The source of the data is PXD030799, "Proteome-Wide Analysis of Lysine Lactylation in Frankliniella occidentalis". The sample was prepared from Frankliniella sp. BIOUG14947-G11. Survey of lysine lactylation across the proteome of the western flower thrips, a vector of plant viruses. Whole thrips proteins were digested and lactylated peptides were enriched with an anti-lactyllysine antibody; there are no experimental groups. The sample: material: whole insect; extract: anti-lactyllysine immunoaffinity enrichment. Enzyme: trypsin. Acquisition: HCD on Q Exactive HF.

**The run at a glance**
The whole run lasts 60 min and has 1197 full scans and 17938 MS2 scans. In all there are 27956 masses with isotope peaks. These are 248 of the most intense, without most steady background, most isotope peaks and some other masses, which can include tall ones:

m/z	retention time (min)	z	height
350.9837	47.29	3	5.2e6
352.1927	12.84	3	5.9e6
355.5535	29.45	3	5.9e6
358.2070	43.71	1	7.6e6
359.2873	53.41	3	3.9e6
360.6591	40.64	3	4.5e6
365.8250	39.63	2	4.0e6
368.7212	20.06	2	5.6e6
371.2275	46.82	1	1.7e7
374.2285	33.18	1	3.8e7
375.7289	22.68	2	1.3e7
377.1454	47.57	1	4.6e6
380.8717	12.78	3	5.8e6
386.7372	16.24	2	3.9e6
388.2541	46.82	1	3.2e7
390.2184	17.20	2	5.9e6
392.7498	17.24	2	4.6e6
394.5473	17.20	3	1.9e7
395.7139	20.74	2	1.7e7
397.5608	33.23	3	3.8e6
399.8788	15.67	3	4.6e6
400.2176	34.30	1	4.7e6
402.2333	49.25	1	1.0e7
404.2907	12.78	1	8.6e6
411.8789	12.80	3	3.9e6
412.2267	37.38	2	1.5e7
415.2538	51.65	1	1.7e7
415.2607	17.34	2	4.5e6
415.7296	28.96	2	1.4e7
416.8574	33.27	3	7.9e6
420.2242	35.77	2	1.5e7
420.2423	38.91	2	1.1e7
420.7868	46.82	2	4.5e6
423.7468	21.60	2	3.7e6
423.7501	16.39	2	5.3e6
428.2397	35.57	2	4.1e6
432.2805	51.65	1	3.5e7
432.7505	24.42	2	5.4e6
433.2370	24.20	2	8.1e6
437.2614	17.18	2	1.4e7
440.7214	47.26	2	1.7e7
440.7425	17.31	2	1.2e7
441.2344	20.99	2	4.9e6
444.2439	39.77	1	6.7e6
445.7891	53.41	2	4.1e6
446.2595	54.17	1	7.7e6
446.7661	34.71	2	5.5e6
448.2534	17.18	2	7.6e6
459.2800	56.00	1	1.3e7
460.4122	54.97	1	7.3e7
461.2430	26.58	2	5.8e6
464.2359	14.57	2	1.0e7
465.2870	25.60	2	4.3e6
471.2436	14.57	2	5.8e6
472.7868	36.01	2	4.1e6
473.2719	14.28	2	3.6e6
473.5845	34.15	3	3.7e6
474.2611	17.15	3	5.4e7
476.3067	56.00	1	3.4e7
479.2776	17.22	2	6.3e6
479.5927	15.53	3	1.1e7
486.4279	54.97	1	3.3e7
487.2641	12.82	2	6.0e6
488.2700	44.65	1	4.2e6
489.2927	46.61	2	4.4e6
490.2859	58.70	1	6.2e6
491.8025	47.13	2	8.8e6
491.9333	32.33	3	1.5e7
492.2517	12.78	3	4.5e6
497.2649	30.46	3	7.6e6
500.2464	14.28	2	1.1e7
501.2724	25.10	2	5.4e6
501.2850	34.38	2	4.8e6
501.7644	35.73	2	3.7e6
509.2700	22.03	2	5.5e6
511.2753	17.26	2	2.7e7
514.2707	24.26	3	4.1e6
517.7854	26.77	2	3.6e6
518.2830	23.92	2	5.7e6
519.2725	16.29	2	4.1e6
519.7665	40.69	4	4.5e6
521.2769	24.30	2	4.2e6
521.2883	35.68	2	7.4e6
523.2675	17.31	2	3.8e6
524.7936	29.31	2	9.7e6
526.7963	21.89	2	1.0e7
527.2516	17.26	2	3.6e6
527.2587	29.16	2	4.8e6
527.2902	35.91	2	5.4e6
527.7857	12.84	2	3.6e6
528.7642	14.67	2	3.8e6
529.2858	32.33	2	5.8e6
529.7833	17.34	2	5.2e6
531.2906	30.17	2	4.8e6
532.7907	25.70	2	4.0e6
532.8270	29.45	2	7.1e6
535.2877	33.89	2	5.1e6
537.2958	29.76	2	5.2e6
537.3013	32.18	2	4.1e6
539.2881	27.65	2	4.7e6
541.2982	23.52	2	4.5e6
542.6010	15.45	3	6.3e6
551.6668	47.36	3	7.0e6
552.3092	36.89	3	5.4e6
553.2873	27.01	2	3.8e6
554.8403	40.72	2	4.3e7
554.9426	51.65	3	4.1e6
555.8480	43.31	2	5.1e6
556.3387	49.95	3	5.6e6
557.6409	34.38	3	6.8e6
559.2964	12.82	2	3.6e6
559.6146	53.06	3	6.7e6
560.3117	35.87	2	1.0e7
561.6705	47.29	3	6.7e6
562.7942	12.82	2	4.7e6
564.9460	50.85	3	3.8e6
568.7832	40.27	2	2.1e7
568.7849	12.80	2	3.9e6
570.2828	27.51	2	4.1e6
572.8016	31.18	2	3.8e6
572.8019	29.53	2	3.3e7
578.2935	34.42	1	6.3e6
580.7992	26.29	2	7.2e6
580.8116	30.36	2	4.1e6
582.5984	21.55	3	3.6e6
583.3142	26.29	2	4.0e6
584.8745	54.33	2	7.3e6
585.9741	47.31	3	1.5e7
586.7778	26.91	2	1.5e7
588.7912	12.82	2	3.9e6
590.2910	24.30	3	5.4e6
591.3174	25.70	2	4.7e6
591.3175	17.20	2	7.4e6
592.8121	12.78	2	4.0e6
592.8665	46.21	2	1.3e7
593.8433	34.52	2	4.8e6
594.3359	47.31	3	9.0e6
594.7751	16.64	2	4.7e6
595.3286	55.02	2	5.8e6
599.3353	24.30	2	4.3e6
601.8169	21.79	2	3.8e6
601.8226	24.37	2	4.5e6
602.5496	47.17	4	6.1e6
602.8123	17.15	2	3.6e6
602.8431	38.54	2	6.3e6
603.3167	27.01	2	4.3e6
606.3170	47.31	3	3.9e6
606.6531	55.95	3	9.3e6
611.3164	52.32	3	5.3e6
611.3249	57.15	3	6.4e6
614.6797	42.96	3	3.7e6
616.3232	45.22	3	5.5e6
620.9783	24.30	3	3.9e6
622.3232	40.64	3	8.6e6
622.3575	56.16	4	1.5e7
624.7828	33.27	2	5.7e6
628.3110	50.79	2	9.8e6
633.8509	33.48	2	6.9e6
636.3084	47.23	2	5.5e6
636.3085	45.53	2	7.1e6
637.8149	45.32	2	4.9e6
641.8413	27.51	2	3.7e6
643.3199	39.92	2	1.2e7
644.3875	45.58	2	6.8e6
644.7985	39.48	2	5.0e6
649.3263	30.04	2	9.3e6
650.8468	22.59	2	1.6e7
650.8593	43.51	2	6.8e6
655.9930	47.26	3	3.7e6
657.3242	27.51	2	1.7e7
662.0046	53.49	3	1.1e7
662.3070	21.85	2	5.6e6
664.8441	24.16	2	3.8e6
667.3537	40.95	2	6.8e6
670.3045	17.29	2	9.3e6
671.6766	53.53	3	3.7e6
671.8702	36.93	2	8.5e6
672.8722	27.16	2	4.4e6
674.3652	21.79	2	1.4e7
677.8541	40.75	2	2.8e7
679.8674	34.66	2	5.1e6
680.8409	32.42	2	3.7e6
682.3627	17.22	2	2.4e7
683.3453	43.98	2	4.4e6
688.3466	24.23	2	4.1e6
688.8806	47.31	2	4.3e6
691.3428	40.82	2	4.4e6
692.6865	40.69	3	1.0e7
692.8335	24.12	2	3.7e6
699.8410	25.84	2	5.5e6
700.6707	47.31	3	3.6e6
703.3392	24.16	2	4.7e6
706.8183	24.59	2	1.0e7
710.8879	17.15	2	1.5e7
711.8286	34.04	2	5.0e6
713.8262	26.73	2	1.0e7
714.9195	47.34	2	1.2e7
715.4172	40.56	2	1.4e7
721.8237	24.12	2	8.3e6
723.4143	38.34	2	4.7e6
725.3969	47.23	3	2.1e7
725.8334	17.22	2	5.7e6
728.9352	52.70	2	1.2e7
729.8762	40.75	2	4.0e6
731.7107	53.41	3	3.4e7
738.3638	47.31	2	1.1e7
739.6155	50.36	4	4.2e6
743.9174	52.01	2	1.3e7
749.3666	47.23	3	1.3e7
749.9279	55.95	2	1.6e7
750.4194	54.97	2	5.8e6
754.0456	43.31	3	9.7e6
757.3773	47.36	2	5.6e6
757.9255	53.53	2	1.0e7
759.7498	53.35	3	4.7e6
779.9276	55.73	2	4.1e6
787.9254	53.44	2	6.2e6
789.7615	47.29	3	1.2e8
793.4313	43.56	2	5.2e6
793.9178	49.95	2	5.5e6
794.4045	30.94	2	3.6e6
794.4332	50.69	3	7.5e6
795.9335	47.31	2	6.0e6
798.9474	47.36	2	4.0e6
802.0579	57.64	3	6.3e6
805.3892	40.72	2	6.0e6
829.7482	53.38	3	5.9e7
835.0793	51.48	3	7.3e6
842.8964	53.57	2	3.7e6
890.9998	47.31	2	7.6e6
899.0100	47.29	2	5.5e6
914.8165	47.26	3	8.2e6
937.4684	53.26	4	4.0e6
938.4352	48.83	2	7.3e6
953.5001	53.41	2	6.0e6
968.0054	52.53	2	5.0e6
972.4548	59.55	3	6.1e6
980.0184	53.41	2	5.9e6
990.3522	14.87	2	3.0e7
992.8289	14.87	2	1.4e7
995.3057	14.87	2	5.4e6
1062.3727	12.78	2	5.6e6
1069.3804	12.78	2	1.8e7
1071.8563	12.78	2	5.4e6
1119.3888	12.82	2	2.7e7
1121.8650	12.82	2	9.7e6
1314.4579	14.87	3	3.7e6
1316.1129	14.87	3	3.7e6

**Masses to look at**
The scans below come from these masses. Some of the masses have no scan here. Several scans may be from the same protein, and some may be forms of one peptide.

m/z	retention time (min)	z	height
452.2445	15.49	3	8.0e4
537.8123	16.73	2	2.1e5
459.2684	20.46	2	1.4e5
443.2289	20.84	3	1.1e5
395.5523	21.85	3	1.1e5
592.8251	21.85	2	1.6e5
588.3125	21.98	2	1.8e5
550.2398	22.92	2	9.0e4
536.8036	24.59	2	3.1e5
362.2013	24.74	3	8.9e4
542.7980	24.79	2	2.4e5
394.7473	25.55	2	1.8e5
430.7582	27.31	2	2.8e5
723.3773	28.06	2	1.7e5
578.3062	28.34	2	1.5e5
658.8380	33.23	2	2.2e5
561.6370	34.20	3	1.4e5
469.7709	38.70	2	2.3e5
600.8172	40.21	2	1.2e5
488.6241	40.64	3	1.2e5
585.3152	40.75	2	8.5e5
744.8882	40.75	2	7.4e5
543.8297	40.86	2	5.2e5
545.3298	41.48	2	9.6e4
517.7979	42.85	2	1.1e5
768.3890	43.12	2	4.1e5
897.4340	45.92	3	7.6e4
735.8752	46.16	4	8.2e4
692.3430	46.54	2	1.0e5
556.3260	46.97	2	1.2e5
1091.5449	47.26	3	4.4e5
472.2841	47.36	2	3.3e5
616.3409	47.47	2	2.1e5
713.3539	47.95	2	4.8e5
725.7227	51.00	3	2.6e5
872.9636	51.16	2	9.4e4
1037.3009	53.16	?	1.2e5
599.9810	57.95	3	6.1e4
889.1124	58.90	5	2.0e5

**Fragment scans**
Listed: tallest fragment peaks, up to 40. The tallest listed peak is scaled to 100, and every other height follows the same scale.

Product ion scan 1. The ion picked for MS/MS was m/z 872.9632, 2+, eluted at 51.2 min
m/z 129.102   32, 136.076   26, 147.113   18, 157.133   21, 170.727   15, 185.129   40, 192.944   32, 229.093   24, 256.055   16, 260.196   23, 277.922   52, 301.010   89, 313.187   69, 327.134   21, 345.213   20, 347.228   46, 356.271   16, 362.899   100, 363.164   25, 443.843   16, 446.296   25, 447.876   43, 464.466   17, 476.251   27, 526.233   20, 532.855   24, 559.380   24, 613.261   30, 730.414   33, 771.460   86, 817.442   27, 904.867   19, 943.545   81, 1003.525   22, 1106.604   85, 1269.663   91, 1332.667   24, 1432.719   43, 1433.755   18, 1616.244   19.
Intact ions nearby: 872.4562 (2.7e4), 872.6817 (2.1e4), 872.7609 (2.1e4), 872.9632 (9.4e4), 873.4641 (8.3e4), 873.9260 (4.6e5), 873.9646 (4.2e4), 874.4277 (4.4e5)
Marked peaks:
- 147.113: y1 +K
- 347.228: y2 +K(lac)
- 446.296: y3 +V
- 559.380: y4 +L
- 771.460: y6 +PD
- 943.545: y8 +AT
- 1106.604: y9 +Y
- 1269.663: y10 +Y
- 185.129: b2 +IA
- 313.187: b3 +Q
- 476.251: b4 +Y
- 129.102: y1-H2O
- 157.133: a2
- 327.134: internal YY
- 363.164: internal AQY
- 136.076: immonium Y
Possible peptides:
1. IAQYYYATPDLVK(lac)K	90%

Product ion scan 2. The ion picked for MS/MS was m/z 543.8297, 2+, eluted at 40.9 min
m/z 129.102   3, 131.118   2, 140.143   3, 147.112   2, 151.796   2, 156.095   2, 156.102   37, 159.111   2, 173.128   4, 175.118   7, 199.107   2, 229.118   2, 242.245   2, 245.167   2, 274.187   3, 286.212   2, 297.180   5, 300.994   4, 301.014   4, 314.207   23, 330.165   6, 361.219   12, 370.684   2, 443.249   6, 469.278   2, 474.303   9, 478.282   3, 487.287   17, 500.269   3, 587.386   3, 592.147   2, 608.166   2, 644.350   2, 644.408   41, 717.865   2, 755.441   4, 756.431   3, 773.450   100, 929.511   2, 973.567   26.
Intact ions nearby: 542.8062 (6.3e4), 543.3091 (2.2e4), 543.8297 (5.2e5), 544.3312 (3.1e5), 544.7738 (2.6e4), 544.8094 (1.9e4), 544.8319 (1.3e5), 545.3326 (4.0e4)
Marked peaks:
- 175.118: y1 +R
- 274.187: y2 +V
- 361.219: y3 +S
- 474.303: y4 +I
- 587.386: y5 +L
- 644.408: y6 +G
- 773.450: y7 +E
- 973.567: y8 +K(lac)
- 487.287: y8^2
- 314.207: b2 +IK(lac)
- 443.249: b3 +E
- 500.269: b4 +G
- 755.441: y7-H2O
- 478.282: y8-H2O^2
- 297.180: b2-NH3
- 286.212: a2
- 330.165: internal K(lac)E
Possible peptides:
1. IK(lac)EGLISVR	90%

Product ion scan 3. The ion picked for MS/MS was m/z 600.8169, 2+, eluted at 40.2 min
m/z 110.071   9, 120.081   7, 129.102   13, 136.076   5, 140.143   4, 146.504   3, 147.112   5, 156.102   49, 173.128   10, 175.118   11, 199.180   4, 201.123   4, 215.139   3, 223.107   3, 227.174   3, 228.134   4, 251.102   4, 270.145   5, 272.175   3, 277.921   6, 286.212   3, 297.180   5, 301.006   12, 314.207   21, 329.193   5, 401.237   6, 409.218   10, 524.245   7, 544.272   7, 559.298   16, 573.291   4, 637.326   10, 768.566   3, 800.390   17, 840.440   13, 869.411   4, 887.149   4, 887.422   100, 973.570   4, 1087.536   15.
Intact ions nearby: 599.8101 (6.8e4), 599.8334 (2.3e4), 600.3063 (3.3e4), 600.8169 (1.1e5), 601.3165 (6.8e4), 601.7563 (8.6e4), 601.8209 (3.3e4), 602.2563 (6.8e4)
Marked peaks:
- 175.118: y1 +R
- 409.218: y3 +YA
- 524.245: y4 +D
- 637.326: y5 +I
- 800.390: y6 +Y
- 887.422: y7 +S
- 1087.536: y8 +K(lac)
- 544.272: y8^2
- 314.207: b2 +IK(lac)
- 401.237: b3 +S
- 869.411: y7-H2O
- 297.180: b2-NH3
- 286.212: a2
- 223.107: internal SY-CO
- 251.102: internal SY
- 136.076: immonium Y
Possible peptides:
1. IK(lac)SYIDYAR	90%

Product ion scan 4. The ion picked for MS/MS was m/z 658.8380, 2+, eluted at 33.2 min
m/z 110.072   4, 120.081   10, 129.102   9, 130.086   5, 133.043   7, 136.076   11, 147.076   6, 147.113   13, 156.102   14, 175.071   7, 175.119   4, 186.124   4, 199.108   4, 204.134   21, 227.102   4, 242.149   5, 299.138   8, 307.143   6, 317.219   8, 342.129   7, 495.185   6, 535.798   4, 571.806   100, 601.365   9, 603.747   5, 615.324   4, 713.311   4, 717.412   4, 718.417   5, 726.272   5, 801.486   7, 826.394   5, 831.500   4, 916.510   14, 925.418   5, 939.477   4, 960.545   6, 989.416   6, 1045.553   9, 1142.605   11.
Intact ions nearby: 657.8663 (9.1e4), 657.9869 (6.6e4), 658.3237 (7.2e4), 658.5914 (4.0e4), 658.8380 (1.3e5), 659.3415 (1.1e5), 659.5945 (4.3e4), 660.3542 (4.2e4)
Marked peaks:
- 147.113: y1 +K
- 204.134: y2 +G
- 317.219: y3 +I
- 601.365: y6 +GNI
- 801.486: y7 +K(lac)
- 916.510: y8 +D
- 1045.553: y9 +E
- 1142.605: y10 +P
- 571.806: y10^2
- 615.324: y11^2 +S
- 175.071: b2 +SS
- 129.102: y1-H2O
- 130.086: y1-NH3
- 186.124: y2-H2O
- 147.076: a2
- 199.108: internal PE-CO
- 227.102: internal PE
- 342.129: internal PED
- 713.311: internal PEDK(lac)GN
Possible peptides:
1. SSPEDK(lac)GNIIGK	90%

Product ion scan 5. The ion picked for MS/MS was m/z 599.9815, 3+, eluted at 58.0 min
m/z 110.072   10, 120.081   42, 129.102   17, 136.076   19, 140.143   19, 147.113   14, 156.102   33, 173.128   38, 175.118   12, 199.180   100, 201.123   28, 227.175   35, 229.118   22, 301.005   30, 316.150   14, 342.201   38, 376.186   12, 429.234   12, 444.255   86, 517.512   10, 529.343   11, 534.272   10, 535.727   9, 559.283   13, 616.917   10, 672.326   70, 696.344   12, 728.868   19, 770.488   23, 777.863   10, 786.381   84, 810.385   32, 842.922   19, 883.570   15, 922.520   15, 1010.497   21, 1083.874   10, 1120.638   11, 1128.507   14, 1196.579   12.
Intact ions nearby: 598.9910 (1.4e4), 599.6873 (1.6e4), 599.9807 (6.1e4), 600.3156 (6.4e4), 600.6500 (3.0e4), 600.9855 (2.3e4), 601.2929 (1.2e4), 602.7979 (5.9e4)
Marked peaks:
- 175.118: y1 +R
- 444.255: y4 +PTA
- 559.283: y5 +D
- 696.344: y6 +H
- 810.385: y7 +N
- 1010.497: y8 +K(lac)
- 1196.579: y9 +W
- 672.326: y10^2 +F
- 728.868: y11^2 +I
- 786.381: y12^2 +D
- 842.922: y13^2 +L
- 227.175: b2 +LL
- 342.201: b3 +D
- 777.863: y12-NH3^2
- 199.180: a2
- 201.123: internal LD-CO
- 229.118: internal LD
- 376.186: internal DIF
- 534.272: internal FWK(lac)
- 110.072: immonium H
- 120.081: immonium F
Possible peptides:
1. LLDIFWK(lac)NHDPTAR	90%

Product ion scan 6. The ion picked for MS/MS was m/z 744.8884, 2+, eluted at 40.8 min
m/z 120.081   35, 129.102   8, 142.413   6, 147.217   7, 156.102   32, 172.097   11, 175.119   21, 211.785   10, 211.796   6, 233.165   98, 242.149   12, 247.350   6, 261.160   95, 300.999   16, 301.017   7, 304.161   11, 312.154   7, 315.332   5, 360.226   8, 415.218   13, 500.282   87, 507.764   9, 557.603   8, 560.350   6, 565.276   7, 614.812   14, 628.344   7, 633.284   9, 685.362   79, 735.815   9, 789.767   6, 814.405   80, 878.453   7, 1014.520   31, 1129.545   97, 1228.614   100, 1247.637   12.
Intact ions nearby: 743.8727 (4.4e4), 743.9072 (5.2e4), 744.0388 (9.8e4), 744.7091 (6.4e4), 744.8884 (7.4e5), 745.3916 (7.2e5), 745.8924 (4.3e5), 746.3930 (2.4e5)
Marked peaks:
- 175.119: y1 +R
- 304.161: y2 +E
- 500.282: y4 +PV
- 628.344: y5 +Q
- 685.362: y6 +G
- 814.405: y7 +E
- 1014.520: y8 +K(lac)
- 507.764: y8^2
- 1129.545: y9 +D
- 565.276: y9^2
- 1228.614: y10 +V
- 614.812: y10^2
- 261.160: b2 +FI
- 360.226: b3 +V
- 233.165: a2
- 415.218: internal VDK(lac)
- 120.081: immonium F
Possible peptides:
1. FIVDK(lac)EGQPVER	90%

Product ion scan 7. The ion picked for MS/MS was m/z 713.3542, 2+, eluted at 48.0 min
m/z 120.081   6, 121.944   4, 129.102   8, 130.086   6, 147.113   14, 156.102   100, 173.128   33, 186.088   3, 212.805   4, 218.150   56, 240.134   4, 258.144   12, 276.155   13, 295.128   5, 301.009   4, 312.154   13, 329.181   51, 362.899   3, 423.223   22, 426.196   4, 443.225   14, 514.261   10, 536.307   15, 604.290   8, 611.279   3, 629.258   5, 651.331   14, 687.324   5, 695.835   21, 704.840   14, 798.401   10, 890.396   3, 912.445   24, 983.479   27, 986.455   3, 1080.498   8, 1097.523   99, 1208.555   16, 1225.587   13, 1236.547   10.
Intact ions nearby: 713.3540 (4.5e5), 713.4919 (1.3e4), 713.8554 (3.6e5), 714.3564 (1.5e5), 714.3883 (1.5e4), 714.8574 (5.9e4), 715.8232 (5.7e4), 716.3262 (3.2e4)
Marked peaks:
- 147.113: y1 +K
- 276.155: y2 +E
- 423.223: y3 +F
- 536.307: y4 +L
- 651.331: y5 +D
- 798.401: y6 +F
- 912.445: y7 +N
- 983.479: y8 +A
- 1097.523: y9 +N
- 1225.587: y10 +Q
- 329.181: b2 +K(lac)Q
- 443.225: b3 +N
- 514.261: b4 +A
- 890.396: b7 +NFD
- 129.102: y1-H2O
- 130.086: y1-NH3
- 258.144: y2-H2O
- 1080.498: y9-NH3
- 1208.555: y10-NH3
- 604.290: y10-H2O^2
- 312.154: b2-NH3
- 426.196: b3-NH3
- 611.279: b5-NH3
- 986.455: b8-NH3
- 173.128: a1
- 704.840: parent-NH3^2
- 186.088: internal NA
- 120.081: immonium F
Possible peptides:
1. K(lac)QNANFDLFEK	90%

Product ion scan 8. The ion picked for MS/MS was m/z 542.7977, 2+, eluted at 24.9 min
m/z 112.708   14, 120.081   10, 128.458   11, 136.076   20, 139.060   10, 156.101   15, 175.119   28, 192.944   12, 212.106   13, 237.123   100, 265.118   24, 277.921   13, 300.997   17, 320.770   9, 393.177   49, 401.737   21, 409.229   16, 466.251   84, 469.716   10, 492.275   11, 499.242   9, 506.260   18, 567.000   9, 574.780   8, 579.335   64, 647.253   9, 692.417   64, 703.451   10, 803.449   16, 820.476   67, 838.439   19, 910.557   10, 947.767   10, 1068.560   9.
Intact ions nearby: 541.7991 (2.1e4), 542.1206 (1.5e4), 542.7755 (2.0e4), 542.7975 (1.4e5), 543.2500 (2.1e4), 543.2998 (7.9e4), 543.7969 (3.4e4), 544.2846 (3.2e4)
Marked peaks:
- 175.119: y1 +R
- 409.229: y3 +PH
- 466.251: y4 +G
- 579.335: y5 +I
- 692.417: y6 +L
- 820.476: y7 +Q
- 492.275: y8^2 +Y
- 265.118: b2 +TY
- 393.177: b3 +Q
- 506.260: b4 +L
- 803.449: y7-NH3
- 237.123: a2
- 136.076: immonium Y
Possible peptides:
1. TYQLIGPHR	99%

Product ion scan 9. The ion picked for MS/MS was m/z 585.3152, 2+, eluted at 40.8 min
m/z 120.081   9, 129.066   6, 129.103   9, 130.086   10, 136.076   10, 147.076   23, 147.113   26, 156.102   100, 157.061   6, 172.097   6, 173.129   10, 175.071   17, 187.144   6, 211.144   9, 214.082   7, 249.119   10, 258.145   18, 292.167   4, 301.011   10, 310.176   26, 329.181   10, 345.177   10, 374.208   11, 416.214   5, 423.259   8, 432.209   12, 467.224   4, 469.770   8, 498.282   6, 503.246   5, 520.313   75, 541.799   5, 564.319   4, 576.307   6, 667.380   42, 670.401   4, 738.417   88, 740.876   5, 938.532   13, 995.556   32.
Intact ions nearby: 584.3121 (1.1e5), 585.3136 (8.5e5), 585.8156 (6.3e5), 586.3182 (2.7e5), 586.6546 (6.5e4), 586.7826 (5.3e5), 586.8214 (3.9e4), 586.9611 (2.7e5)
Marked peaks:
- 147.113: y1 +K
- 310.176: y2 +Y
- 423.259: y3 +L
- 520.313: y4 +P
- 667.380: y5 +F
- 738.417: y6 +A
- 938.532: y7 +K(lac)
- 469.770: y7^2
- 995.556: y8 +G
- 498.282: y8^2
- 541.799: y9^2 +S
- 175.071: b2 +SS
- 432.209: b4 +GK(lac)
- 503.246: b5 +A
- 129.103: y1-H2O
- 130.086: y1-NH3
- 292.167: y2-H2O
- 157.061: b2-H2O
- 214.082: b3-H2O
- 147.076: a2
- 576.307: parent-H2O^2
- 211.144: internal PL
- 258.145: internal GK(lac)
- 329.181: internal GK(lac)A
- 345.177: internal SGK(lac)
- 374.208: internal PLY
- 416.214: internal SGK(lac)A
- 120.081: immonium F
- 136.076: immonium Y
Possible peptides:
1. SSGK(lac)AFPLYK	90%

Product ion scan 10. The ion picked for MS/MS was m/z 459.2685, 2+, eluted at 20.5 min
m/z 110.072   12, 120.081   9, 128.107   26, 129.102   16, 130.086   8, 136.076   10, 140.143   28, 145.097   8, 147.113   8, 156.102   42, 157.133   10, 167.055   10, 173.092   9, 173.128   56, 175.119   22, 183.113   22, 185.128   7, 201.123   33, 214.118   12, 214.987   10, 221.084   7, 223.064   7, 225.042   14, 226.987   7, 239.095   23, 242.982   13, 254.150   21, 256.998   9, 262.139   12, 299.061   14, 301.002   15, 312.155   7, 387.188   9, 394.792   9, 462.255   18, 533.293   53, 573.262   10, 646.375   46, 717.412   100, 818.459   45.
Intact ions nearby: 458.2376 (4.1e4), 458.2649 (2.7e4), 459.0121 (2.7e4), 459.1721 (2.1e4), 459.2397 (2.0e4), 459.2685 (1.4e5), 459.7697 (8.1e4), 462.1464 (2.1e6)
Marked peaks:
- 147.113: y1 +K
- 262.139: y2 +D
- 462.255: y3 +K(lac)
- 533.293: y4 +A
- 646.375: y5 +L
- 717.412: y6 +A
- 818.459: y7 +T
- 201.123: b2 +VT
- 129.102: y1-H2O
- 130.086: y1-NH3
- 183.113: b2-H2O
- 254.150: b3-H2O
- 173.128: a2
- 145.097: internal TA-CO
- 157.133: internal AL-CO
- 173.092: internal TA
- 185.128: internal AL
- 387.188: internal AK(lac)D
Possible peptides:
1. VTALAK(lac)DK	90%

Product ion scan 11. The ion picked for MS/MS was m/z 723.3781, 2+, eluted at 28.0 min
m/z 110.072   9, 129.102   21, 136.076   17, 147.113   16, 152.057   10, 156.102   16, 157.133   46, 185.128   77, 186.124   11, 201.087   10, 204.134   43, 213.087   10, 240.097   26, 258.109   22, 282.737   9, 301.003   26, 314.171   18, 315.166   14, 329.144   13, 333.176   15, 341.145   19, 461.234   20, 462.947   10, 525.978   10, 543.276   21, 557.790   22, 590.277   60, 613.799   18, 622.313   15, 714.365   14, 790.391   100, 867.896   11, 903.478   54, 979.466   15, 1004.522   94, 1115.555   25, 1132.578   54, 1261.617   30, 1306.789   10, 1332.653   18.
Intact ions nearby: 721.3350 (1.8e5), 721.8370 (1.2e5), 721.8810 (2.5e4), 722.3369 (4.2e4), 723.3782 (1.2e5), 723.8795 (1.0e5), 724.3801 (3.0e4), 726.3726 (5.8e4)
Marked peaks:
- 147.113: y1 +K
- 204.134: y2 +G
- 333.176: y3 +E
- 461.234: y4 +Q
- 590.277: y5 +E
- 790.391: y6 +K(lac)
- 903.478: y7 +L
- 1004.522: y8 +T
- 1132.578: y9 +Q
- 1261.617: y10 +E
- 1332.653: y11 +A
- 185.128: b2 +LA
- 314.171: b3 +E
- 543.276: b5 +QT
- 129.102: y1-H2O
- 186.124: y2-H2O
- 315.166: y3-H2O
- 1115.555: y9-NH3
- 557.790: y9-H2O^2
- 622.313: y10-H2O^2
- 157.133: a2
- 714.365: parent-H2O^2
- 201.087: internal AE
- 240.097: internal EQ-H2O
- 258.109: internal EQ
- 329.144: internal AEQ
Possible peptides:
1. LAEQTLK(lac)EQEGK	90%

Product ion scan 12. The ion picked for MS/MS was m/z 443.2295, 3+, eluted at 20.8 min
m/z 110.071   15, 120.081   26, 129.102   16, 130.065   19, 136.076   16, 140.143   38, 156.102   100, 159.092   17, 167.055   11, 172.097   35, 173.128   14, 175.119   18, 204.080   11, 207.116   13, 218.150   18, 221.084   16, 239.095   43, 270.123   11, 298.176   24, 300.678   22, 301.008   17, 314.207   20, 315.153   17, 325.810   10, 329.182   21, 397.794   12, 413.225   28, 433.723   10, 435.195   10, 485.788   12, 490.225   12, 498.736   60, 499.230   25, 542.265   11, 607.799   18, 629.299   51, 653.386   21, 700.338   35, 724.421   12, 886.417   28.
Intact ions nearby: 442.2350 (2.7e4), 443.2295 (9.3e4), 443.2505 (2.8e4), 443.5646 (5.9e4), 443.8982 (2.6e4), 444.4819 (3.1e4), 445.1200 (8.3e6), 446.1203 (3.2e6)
Marked peaks:
- 175.119: y1 +R
- 413.225: y3 +HT
- 207.116: y3^2
- 542.265: y4 +E
- 629.299: y5 +S
- 315.153: y5^2
- 700.338: y6 +A
- 886.417: y7 +W
- 607.799: y9^2 +K(lac)Q
- 314.207: b2 +IK(lac)
- 435.195: y7-NH3^2
- 498.736: y8-H2O^2
- 499.230: y8-NH3^2
- 329.182: internal K(lac)Q
- 110.071: immonium H
- 159.092: immonium W
Possible peptides:
1. IK(lac)QWASEHTR	90%

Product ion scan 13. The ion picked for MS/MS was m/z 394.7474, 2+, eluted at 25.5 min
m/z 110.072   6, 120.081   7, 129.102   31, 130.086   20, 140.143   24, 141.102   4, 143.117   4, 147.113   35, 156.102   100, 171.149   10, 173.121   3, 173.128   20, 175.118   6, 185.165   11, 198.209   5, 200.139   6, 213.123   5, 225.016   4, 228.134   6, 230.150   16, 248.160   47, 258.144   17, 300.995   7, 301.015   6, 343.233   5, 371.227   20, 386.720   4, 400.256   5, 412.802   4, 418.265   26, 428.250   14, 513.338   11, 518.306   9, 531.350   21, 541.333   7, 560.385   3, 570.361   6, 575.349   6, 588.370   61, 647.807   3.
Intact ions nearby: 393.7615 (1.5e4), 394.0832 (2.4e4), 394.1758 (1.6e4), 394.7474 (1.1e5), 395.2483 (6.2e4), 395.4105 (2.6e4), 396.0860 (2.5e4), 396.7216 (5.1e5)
Marked peaks:
- 147.113: y1 +K
- 248.160: y2 +T
- 418.265: y4 +GI
- 531.350: y5 +L
- 588.370: y6 +G
- 258.144: b2 +K(lac)G
- 371.227: b3 +L
- 428.250: b4 +G
- 541.333: b5 +I
- 129.102: y1-H2O
- 130.086: y1-NH3
- 400.256: y4-H2O
- 513.338: y5-H2O
- 570.361: y6-H2O
- 173.128: a1
- 230.150: a2
- 343.233: a3
- 228.134: internal GLG
Possible peptides:
1. K(lac)GLGITK	75%
2. something else	25%

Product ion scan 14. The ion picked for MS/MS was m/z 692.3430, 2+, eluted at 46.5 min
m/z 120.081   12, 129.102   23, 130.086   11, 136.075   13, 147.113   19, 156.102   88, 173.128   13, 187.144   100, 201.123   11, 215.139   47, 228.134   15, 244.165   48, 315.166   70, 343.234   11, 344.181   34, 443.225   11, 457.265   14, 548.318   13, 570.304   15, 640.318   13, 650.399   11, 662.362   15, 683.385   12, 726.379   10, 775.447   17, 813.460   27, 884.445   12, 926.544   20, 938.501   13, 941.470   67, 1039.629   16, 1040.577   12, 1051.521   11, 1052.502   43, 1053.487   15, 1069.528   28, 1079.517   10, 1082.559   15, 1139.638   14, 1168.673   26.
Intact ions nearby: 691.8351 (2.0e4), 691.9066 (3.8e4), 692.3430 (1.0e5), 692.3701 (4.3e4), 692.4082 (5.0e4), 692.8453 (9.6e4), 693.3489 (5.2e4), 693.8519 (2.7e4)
Marked peaks:
- 147.113: y1 +K
- 726.379: y6
- 884.445: y8 +GT
- 941.470: y9 +G
- 1069.528: y10 +Q
- 315.166: b2 +NK(lac)
- 443.225: b3 +Q
- 129.102: y1-H2O
- 130.086: y1-NH3
- 1051.521: y10-H2O
- 1052.502: y10-NH3
- 120.081: immonium F
Possible peptides:
1. NK(lac)QGGTFGDFIK	40%
2. something else	60%

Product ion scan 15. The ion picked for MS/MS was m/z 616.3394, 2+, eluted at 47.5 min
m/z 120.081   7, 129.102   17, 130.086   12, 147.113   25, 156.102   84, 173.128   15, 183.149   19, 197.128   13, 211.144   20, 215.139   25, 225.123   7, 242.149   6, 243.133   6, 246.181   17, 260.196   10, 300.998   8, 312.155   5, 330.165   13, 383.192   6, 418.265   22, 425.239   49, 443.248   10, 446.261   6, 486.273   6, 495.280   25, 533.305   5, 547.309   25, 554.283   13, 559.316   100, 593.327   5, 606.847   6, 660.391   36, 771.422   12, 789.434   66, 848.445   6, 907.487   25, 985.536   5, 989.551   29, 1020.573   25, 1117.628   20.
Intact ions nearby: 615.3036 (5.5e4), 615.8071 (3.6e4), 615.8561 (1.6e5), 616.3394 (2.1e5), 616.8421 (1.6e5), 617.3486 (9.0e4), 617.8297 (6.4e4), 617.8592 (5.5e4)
Marked peaks:
- 147.113: y1 +K
- 260.196: y2 +L
- 418.265: y4 +SA
- 547.309: y5 +E
- 660.391: y6 +L
- 789.434: y7 +E
- 989.551: y8 +K(lac)
- 495.280: y8^2
- 243.133: b2 +EL
- 443.248: b3 +K(lac)
- 129.102: y1-H2O
- 130.086: y1-NH3
- 771.422: y7-H2O
- 486.273: y8-H2O^2
- 225.123: b2-H2O
- 425.239: b3-H2O
- 554.283: b4-H2O
- 215.139: a2
- 312.155: internal K(lac)E-H2O
- 330.165: internal K(lac)E
Possible peptides:
1. ELK(lac)ELESALK	90%

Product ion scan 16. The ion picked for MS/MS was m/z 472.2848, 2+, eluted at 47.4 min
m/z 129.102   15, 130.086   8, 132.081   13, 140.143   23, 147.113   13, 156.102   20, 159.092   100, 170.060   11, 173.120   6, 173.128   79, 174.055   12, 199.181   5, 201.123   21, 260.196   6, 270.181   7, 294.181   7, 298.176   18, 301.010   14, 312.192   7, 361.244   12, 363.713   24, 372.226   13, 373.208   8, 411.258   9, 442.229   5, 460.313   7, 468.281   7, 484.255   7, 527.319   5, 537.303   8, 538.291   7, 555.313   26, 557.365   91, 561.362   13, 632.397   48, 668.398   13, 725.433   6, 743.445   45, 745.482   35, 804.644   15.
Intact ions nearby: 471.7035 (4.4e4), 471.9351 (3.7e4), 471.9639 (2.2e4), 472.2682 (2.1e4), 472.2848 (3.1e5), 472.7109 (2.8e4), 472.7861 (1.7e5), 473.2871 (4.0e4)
Marked peaks:
- 147.113: y1 +K
- 260.196: y2 +I
- 460.313: y3 +K(lac)
- 557.365: y4 +P
- 743.445: y5 +W
- 372.226: y5^2
- 201.123: b2 +SL
- 484.255: b4 +WP
- 129.102: y1-H2O
- 130.086: y1-NH3
- 363.713: y5-NH3^2
- 173.128: a2
- 270.181: internal PK(lac)-CO
- 298.176: internal PK(lac)
- 411.258: internal PK(lac)I
- 159.092: immonium W
Possible peptides:
1. SLWPK(lac)IK	90%

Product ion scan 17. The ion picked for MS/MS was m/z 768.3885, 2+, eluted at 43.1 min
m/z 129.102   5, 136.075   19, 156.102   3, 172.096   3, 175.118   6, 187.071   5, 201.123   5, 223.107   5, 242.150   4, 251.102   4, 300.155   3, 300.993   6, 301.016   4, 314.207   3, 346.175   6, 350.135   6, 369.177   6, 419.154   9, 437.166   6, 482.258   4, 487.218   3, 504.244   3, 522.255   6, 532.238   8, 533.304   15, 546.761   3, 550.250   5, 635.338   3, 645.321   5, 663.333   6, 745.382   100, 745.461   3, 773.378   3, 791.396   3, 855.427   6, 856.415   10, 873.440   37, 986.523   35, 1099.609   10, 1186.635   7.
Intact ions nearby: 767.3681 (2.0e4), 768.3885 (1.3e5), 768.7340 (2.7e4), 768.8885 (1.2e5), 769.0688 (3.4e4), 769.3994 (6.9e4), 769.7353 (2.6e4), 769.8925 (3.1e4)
Marked peaks:
- 175.118: y1 +R
- 533.304: y4 +GTK(lac)
- 745.382: y6 +PD
- 873.440: y7 +Q
- 986.523: y8 +I
- 1099.609: y9 +L
- 1186.635: y10 +S
- 187.071: b2 +GE
- 350.135: b3 +Y
- 437.166: b4 +S
- 550.250: b5 +L
- 663.333: b6 +I
- 791.396: b7 +Q
- 855.427: y7-H2O
- 856.415: y7-NH3
- 419.154: b4-H2O
- 532.238: b5-H2O
- 645.321: b6-H2O
- 773.378: b7-H2O
- 522.255: a5
- 635.338: a6
- 201.123: internal SL
- 223.107: internal YS-CO
- 242.150: internal IQ
- 251.102: internal YS
- 314.207: internal SLI
- 136.075: immonium Y
Possible peptides:
1. GEYSLIQPDGTK(lac)R	45%
2. GEYSLLQPDGTK(lac)R	45%

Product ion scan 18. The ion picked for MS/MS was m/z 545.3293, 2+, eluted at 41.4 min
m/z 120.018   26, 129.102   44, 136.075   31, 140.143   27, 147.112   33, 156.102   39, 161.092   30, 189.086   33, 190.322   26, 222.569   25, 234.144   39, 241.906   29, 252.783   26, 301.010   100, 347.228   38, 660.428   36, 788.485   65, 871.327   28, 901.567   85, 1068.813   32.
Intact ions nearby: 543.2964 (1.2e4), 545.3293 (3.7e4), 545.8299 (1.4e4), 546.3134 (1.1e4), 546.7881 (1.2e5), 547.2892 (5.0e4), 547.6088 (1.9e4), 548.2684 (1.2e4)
Marked peaks:
- 147.112: y1 +K
- 234.144: y2 +S
- 347.228: y3 +L
- 660.428: y5 +K(lac)I
- 788.485: y6 +Q
- 901.567: y7 +L
- 189.086: b2 +ST
- 129.102: y1-H2O
- 161.092: a2
Possible peptides:
1. STLQK(lac)ILSK	90%

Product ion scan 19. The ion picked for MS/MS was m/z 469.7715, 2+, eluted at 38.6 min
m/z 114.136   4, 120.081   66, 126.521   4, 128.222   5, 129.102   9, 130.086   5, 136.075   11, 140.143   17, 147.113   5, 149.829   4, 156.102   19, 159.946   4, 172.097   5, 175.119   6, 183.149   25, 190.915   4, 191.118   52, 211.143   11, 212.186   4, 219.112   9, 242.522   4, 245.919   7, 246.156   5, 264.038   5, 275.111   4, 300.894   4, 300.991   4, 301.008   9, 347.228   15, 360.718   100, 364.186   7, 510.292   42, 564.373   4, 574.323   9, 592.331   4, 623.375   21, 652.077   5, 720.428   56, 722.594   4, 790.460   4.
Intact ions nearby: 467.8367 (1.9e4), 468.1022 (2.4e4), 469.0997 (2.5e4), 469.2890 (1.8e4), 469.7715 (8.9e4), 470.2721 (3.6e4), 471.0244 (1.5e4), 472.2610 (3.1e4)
Marked peaks:
- 147.113: y1 +K
- 347.228: y2 +K(lac)
- 510.292: y3 +Y
- 623.375: y4 +L
- 720.428: y5 +P
- 360.718: y5^2
- 219.112: b2 +AF
- 129.102: y1-H2O
- 130.086: y1-NH3
- 191.118: a2
- 183.149: internal PL-CO
- 211.143: internal PL
- 364.186: internal YK(lac)
- 574.323: internal PLYK(lac)
- 120.081: immonium F
- 136.075: immonium Y
Possible peptides:
1. AFPLYK(lac)K	90%

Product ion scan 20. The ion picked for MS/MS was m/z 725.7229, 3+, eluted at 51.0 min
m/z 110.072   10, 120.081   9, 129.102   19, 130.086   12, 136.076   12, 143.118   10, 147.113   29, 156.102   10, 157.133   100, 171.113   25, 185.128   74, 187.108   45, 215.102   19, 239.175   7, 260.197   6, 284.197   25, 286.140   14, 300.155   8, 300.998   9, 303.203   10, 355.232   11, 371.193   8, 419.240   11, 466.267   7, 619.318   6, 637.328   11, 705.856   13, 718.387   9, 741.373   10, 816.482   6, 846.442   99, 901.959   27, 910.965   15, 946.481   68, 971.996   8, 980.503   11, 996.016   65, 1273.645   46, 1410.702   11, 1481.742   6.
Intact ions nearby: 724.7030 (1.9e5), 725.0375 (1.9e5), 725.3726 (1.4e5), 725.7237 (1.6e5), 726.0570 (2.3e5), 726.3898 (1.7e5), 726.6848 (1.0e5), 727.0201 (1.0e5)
Marked peaks:
- 147.113: y1 +K
- 303.203: y3 +GV
- 466.267: y4 +Y
- 1273.645: y10
- 637.328: y10^2
- 1410.702: y11 +H
- 705.856: y11^2
- 1481.742: y12 +A
- 741.373: y12^2
- 846.442: y14^2 +PI
- 910.965: y15^2 +E
- 946.481: y16^2 +A
- 996.016: y17^2 +V
- 185.128: b2 +AI
- 284.197: b3 +V
- 355.232: b4 +A
- 129.102: y1-H2O
- 130.086: y1-NH3
- 901.959: y15-H2O^2
- 157.133: a2
- 143.118: internal VA-CO
- 171.113: internal VA
- 300.155: internal VAE
- 419.240: internal PIAH
- 110.072: immonium H
- 120.081: immonium F
- 136.076: immonium Y
Possible peptides:
1. AIVAEPIAHPK(lac)YEFAYGVK	65%
2. something else	35%

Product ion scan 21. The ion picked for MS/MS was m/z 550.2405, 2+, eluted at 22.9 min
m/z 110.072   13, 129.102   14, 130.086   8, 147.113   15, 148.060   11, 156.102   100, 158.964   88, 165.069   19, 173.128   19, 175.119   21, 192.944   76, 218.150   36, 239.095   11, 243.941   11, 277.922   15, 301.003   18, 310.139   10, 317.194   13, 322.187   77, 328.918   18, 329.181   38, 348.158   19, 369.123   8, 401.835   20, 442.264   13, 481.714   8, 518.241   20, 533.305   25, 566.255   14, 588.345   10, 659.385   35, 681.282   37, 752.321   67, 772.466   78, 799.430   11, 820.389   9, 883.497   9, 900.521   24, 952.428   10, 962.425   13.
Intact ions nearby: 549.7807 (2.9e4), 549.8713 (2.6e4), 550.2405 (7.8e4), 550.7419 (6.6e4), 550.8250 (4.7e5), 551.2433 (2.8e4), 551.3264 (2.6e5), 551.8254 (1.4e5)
Marked peaks:
- 175.119: y1 +R
- 322.187: y2 +F
- 566.255: y4 +ED
- 681.282: y5 +D
- 752.321: y6 +A
- 952.428: y7 +K(lac)
- 348.158: b2 +M(ox)K(lac)
- 518.241: parent-CH4SO^2
Possible peptides:
1. M(ox)K(lac)ADEDFR	90%

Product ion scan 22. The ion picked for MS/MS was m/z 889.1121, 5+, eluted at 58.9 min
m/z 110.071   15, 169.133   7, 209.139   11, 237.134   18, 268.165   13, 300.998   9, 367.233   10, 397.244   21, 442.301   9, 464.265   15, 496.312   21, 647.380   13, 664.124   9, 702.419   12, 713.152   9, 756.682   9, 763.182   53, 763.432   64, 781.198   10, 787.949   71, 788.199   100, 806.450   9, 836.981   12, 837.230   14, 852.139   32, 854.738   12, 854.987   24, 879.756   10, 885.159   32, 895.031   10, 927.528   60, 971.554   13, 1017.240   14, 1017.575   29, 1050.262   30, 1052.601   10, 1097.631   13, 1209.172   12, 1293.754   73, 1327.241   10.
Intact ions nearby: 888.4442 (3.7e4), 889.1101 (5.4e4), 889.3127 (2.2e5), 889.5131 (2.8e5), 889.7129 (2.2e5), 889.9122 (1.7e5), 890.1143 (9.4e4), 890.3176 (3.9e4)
Marked peaks:
- 442.301: y4
- 702.419: y6 +PY
- 927.528: y8 +PQ
- 1097.631: y10 +AV
- 1293.754: y12 +PV
- 647.380: y12^2
- 895.031: y16^2
- 237.134: b2 +HV
- 464.265: b4 +QV
- 1209.172: b22^2
- 806.450: b22^3
- 852.139: b23^3 +H
- 1327.241: b24^2 +V
- 885.159: b24^3
- 1017.240: b27^3 +PVK(lac)
- 1050.262: b28^3 +V
- 209.139: a2
- 268.165: internal PVA
- 367.233: internal PVAV
- 397.244: internal PVK(lac)
- 496.312: internal VPVK(lac)
- 110.071: immonium H
- 1017.575: b27^3 isotope
Possible peptides:
1. HVQVPVDRPVAVPVDRPVPYPVHVPVK(lac)VPVAVPQPYPVVK	35%
2. something else	65%

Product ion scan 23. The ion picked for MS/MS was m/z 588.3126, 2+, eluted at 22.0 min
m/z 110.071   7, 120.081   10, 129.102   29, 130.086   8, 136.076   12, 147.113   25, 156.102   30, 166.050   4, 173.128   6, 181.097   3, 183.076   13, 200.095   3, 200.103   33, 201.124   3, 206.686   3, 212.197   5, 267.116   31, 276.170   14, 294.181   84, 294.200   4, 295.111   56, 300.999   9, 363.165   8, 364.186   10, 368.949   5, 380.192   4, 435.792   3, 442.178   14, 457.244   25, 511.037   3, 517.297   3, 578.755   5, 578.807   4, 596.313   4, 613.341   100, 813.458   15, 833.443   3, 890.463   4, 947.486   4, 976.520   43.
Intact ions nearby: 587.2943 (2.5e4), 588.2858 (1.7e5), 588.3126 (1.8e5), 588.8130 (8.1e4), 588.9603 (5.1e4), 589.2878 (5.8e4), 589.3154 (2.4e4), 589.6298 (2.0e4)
Marked peaks:
- 613.341: y6
- 813.458: y7 +K(lac)
- 976.520: y8 +Y
- 200.103: b2 +AQ
- 363.165: b3 +Y
- 596.313: y6-NH3
- 183.076: b2-NH3
- 136.076: immonium Y
Possible peptides:
1. AQYK(lac)PGQGVR	40%
2. something else	60%

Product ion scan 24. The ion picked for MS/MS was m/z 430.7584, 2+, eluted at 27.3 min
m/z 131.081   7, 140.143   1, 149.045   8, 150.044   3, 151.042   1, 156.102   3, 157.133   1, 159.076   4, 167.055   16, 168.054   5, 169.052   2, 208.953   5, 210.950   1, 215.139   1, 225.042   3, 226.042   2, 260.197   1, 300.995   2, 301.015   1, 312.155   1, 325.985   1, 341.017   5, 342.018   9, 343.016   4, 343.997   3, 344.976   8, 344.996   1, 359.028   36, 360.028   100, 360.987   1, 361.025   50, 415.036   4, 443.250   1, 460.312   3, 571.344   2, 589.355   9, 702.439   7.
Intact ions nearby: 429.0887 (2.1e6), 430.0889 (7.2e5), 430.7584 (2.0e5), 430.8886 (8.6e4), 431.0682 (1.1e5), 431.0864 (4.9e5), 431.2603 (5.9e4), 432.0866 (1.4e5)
Marked peaks:
- 260.197: y2 +LK
- 460.312: y3 +K(lac)
- 589.355: y4 +E
- 702.439: y5 +I
- 159.076: b2 +SA
- 571.344: y4-H2O
- 131.081: a2
Possible peptides:
1. SAIEK(lac)LK	40%
2. something else	60%

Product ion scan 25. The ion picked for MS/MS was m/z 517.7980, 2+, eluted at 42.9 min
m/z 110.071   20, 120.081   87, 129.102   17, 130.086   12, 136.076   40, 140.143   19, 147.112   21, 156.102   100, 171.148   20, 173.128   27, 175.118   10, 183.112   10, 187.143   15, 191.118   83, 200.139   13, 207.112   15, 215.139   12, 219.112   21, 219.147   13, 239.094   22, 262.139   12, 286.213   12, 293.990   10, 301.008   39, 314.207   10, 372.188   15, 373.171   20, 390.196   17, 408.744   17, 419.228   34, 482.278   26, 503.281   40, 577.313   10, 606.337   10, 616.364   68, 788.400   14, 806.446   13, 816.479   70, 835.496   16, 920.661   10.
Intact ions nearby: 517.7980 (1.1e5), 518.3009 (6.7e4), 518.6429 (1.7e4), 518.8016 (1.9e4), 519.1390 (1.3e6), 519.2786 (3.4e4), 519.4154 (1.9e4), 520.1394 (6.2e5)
Marked peaks:
- 147.112: y1 +K
- 262.139: y2 +D
- 390.196: y3 +Q
- 503.281: y4 +L
- 616.364: y5 +L
- 816.479: y6 +K(lac)
- 408.744: y6^2
- 482.278: y7^2 +F
- 219.112: b2 +AF
- 419.228: b3 +K(lac)
- 129.102: y1-H2O
- 130.086: y1-NH3
- 372.188: y3-H2O
- 373.171: y3-NH3
- 191.118: a2
- 286.213: internal K(lac)L-CO
- 314.207: internal K(lac)L
- 120.081: immonium F
Possible peptides:
1. AFK(lac)LLQDK	90%

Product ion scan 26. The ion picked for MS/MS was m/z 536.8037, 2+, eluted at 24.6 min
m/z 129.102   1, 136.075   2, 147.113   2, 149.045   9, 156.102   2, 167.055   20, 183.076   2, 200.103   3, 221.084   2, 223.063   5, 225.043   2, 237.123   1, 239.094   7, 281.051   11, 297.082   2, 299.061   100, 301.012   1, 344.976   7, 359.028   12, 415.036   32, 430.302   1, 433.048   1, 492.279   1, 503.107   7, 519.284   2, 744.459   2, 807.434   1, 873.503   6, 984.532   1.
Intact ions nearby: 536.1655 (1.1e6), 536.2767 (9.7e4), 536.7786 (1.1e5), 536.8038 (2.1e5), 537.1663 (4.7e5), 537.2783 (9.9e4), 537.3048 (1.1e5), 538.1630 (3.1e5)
Marked peaks:
- 147.113: y1 +K
- 430.302: y4 +GIL
- 744.459: y6 +NK(lac)
- 873.503: y7 +E
- 200.103: b2 +AQ
- 129.102: y1-H2O
- 984.532: y8-NH3
- 492.279: y8-H2O^2
- 183.076: b2-NH3
Possible peptides:
1. AQENK(lac)GILK	40%
2. something else	60%

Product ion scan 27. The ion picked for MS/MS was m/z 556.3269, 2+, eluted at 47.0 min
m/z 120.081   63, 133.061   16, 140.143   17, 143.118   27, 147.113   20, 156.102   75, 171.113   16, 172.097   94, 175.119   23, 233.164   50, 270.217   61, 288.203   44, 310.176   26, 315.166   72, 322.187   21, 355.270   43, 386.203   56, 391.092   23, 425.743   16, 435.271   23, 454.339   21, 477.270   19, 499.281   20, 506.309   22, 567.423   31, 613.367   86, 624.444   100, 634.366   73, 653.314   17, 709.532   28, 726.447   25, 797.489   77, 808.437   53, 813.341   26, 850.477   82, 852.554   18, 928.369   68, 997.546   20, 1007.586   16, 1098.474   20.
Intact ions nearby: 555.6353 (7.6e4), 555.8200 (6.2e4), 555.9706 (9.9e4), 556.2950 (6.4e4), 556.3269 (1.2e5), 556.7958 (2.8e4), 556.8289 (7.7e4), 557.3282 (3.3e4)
Marked peaks:
- 175.119: y1 +R
- 288.203: y2 +L
- 613.367: y5 +PID
- 726.447: y6 +I
- 797.489: y7 +A
- 315.166: b2 +NK(lac)
- 386.203: b3 +A
- 499.281: b4 +I
Possible peptides:
1. NK(lac)AIPIDLR	75%
2. something else	25%

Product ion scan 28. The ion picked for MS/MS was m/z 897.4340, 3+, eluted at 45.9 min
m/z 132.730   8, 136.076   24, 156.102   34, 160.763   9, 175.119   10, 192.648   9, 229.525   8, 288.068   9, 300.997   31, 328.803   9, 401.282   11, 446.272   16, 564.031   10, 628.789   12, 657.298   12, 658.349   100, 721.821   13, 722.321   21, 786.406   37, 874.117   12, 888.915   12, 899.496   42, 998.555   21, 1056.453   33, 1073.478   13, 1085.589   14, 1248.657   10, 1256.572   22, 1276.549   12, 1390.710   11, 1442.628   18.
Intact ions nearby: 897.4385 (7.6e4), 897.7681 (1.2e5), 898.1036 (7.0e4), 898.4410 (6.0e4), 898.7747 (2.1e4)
Marked peaks:
- 175.119: y1 +R
- 446.272: y4 +GIT
- 658.349: y6 +PD
- 786.406: y7 +Q
- 899.496: y8 +L
- 998.555: y9 +V
- 1085.589: y10 +S
- 1248.657: y11 +Y
- 1056.453: b11
- 1256.572: b12 +K(lac)
- 628.789: b12^2
- 657.298: b13^2 +G
- 1442.628: b14 +E
- 721.821: b14^2
- 136.076: immonium Y
- 722.321: b14^2 isotope
Possible peptides:
1. SASESSHGDVVK(lac)GEYSVLQPDGITR	40%
2. something else	60%

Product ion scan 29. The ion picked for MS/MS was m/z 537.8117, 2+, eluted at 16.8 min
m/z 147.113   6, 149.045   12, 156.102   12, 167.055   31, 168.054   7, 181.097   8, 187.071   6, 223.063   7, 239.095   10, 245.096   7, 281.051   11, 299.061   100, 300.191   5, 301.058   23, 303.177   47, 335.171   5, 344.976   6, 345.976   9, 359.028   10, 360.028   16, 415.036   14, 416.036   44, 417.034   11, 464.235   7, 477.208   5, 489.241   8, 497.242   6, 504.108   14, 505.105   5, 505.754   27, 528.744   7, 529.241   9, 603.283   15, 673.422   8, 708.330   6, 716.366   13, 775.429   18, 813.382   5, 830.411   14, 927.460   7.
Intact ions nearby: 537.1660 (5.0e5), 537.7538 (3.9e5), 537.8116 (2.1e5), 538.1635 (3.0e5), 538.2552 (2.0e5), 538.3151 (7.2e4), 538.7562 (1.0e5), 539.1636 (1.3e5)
Marked peaks: none
Possible peptides: unassigned

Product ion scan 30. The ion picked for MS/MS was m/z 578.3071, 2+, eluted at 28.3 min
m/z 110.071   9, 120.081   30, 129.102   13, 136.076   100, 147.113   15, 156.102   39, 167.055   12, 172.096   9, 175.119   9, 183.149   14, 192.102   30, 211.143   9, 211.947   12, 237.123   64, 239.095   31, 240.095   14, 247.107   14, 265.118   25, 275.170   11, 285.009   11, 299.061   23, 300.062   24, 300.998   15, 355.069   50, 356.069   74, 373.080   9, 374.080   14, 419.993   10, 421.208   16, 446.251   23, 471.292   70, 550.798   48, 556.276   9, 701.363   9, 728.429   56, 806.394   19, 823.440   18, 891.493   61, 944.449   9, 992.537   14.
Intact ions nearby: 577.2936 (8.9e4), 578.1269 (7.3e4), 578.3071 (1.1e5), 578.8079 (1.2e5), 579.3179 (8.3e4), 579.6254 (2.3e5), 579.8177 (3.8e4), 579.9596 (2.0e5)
Marked peaks:
- 147.113: y1 +K
- 275.170: y3 +AG
- 471.292: y5 +PV
- 728.429: y7 +GK(lac)
- 891.493: y8 +Y
- 446.251: y8^2
- 992.537: y9 +T
- 265.118: b2 +YT
- 129.102: y1-H2O
- 247.107: b2-H2O
- 237.123: a2
- 421.208: internal YGK(lac)
- 136.076: immonium Y
Possible peptides:
1. YTYGK(lac)PVAGK	90%

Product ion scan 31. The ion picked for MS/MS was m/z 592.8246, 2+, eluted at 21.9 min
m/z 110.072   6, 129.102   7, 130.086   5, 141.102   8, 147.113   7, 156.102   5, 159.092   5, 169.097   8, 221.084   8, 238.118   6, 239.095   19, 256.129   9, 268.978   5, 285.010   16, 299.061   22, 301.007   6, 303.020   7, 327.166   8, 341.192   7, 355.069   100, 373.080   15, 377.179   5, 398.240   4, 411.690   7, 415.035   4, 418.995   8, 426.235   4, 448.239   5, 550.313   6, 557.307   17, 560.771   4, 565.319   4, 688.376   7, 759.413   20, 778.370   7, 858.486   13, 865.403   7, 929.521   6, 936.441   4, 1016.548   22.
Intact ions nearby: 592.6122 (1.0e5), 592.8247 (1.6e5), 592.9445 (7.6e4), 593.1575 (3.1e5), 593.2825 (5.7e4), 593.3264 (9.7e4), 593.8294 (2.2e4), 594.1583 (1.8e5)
Marked peaks:
- 147.113: y1 +K
- 341.192: y3 +HG
- 688.376: y5 +FK(lac)
- 759.413: y6 +A
- 858.486: y7 +V
- 929.521: y8 +A
- 1016.548: y9 +S
- 557.307: y10^2 +P
- 169.097: b2 +AP
- 256.129: b3 +S
- 327.166: b4 +A
- 426.235: b5 +V
- 129.102: y1-H2O
- 130.086: y1-NH3
- 238.118: b3-H2O
- 141.102: a2
- 398.240: a5
- 110.072: immonium H
Possible peptides:
1. APSAVAFK(lac)HGK	90%

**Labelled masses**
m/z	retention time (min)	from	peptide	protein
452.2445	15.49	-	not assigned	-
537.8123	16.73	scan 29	not assigned	-
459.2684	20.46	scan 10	VTALAK(lac)DK	TEP1-F (A0A6J1RXP8)
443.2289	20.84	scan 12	IK(lac)QWASEHTR	TEP1-F (A0A6J1RXP8)
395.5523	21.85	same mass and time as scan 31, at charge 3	APSAVAFK(lac)HGK	TEP1-F (A0A6J1RXP8)
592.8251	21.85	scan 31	APSAVAFK(lac)HGK	TEP1-F (A0A6J1RXP8)
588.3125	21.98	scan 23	AQYK(lac)PGQGVR (only a guess)	TEP1-F (A0A6J1RXP8), if the peptide is right
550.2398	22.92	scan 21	M(ox)K(lac)ADEDFR	NADH dehydrogenase [ubiquinone] 1 alpha subcomplex subunit 9, mitochondrial (A0A6J1SNG7)
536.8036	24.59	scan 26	AQENK(lac)GILK (only a guess)	Proline dehydrogenase (A0A9C6UF27), if the peptide is right
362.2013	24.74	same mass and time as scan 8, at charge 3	TYQLIGPHR	NADH dehydrogenase [ubiquinone] 1 alpha subcomplex subunit 9, mitochondrial (A0A6J1SNG7)
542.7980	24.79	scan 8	TYQLIGPHR	NADH dehydrogenase [ubiquinone] 1 alpha subcomplex subunit 9, mitochondrial (A0A6J1SNG7)
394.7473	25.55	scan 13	K(lac)GLGITK (uncertain)	NADH dehydrogenase [ubiquinone] 1 alpha subcomplex subunit 9, mitochondrial (A0A6J1SNG7), if the peptide is right
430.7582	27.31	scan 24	SAIEK(lac)LK (only a guess)	Multifunctional fusion protein (A0A9C6XS91), if the peptide is right
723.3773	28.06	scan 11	LAEQTLK(lac)EQEGK	peptide-methionine (S)-S-oxide reductase (A0A6J1SD96)
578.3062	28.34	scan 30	YTYGK(lac)PVAGK	TEP1-F (A0A6J1RXP8)
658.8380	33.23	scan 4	SSPEDK(lac)GNIIGK	Proline dehydrogenase (A0A9C6UF27)
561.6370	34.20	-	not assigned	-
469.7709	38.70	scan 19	AFPLYK(lac)K	NADH dehydrogenase [ubiquinone] 1 alpha subcomplex subunit 9, mitochondrial (A0A6J1SNG7)
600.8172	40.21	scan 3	IK(lac)SYIDYAR	Multifunctional fusion protein (A0A9C6XS91)
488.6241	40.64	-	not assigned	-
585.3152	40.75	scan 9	SSGK(lac)AFPLYK	NADH dehydrogenase [ubiquinone] 1 alpha subcomplex subunit 9, mitochondrial (A0A6J1SNG7)
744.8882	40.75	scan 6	FIVDK(lac)EGQPVER	Glutathione peroxidase (A0A6J1T4F1)
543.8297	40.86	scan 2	IK(lac)EGLISVR	Multifunctional fusion protein (A0A9C6XS91)
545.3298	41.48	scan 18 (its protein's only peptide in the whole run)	STLQK(lac)ILSK	Fumarylacetoacetase (A0A6J1T1Y1) (rests on one peptide)
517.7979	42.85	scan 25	AFK(lac)LLQDK	TEP1-F (A0A6J1RXP8)
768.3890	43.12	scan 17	GEYSLIQPDGTK(lac)R (I or L uncertain)	Cuticle protein 8-like (A0A9C6XBI4)
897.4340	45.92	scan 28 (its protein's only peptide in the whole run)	SASESSHGDVVK(lac)GEYSVLQPDGITR (only a guess)	Cuticle protein 8-like (A0A9C6U4F9), if the peptide is right (rests on one peptide)
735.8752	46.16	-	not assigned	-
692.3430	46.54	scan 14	NK(lac)QGGTFGDFIK (only a guess)	Glutathione peroxidase (A0A6J1T4F1), if the peptide is right
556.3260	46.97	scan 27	NK(lac)AIPIDLR (uncertain)	TEP1-F (A0A6J1RXP8), if the peptide is right
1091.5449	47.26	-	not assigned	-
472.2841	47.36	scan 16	SLWPK(lac)IK	Multifunctional fusion protein (A0A9C6XS91)
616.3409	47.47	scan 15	ELK(lac)ELESALK	Multifunctional fusion protein (A0A9C6XS91)
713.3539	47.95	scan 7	K(lac)QNANFDLFEK	Glutathione peroxidase (A0A6J1T4F1)
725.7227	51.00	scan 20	AIVAEPIAHPK(lac)YEFAYGVK (uncertain)	Cuticle protein 8-like (A0A9C6XBI4), if the peptide is right
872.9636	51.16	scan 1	IAQYYYATPDLVK(lac)K	Multifunctional fusion protein (A0A9C6XS91)
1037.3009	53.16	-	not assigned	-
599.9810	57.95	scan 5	LLDIFWK(lac)NHDPTAR	peptide-methionine (S)-S-oxide reductase (A0A6J1SD96)
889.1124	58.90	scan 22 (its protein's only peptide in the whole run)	HVQVPVDRPVAVPVDRPVPYPVHVPVK(lac)VPVAVPQPYPVVK (only a guess)	Tetra-peptide repeat homeobox protein 1-like isoform X1 (A0A6J1TRT8), if the peptide is right (rests on one peptide)

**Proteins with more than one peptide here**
- Scans 1, 2, 3, 15 and 16: 5 peptides of Multifunctional fusion protein (LOC113205495, A0A9C6XS91, Frankliniella occidentalis). These scans cover residues 48-57, 93-106, 363-376 and 403-411 of its 567 residues. Scan 24 may belong here too.
- Scans 5 and 11: 2 peptides of peptide-methionine (S)-S-oxide reductase (LOC113206672, A0A6J1SD96, Frankliniella occidentalis). These scans cover residues 103-116 and 135-146 of its 244 residues.
- Scans 6 and 7: 2 peptides of Glutathione peroxidase (LOC113213090, A0A6J1T4F1, Frankliniella occidentalis). These scans cover residues 128-138 and 172-183 of its 201 residues. Scan 14 may belong here too.
- Scans 8, 9, 19 and 21: 4 peptides of NADH dehydrogenase [ubiquinone] 1 alpha subcomplex subunit 9, mitochondrial (LOC113207666, A0A6J1SNG7, Frankliniella occidentalis). These scans cover residues 236-246, 277-285 and 301-308 of its 401 residues. Scan 13 may belong here too.
- Scans 10, 12, 25, 30 and 31: 5 peptides of TEP1-F (LOC113203201, A0A6J1RXP8, Frankliniella occidentalis). These scans cover residues 171-180, 231-241, 250-259, 895-902 and 1171-1178 of its 1478 residues. Scans 23 and 27 may belong here too.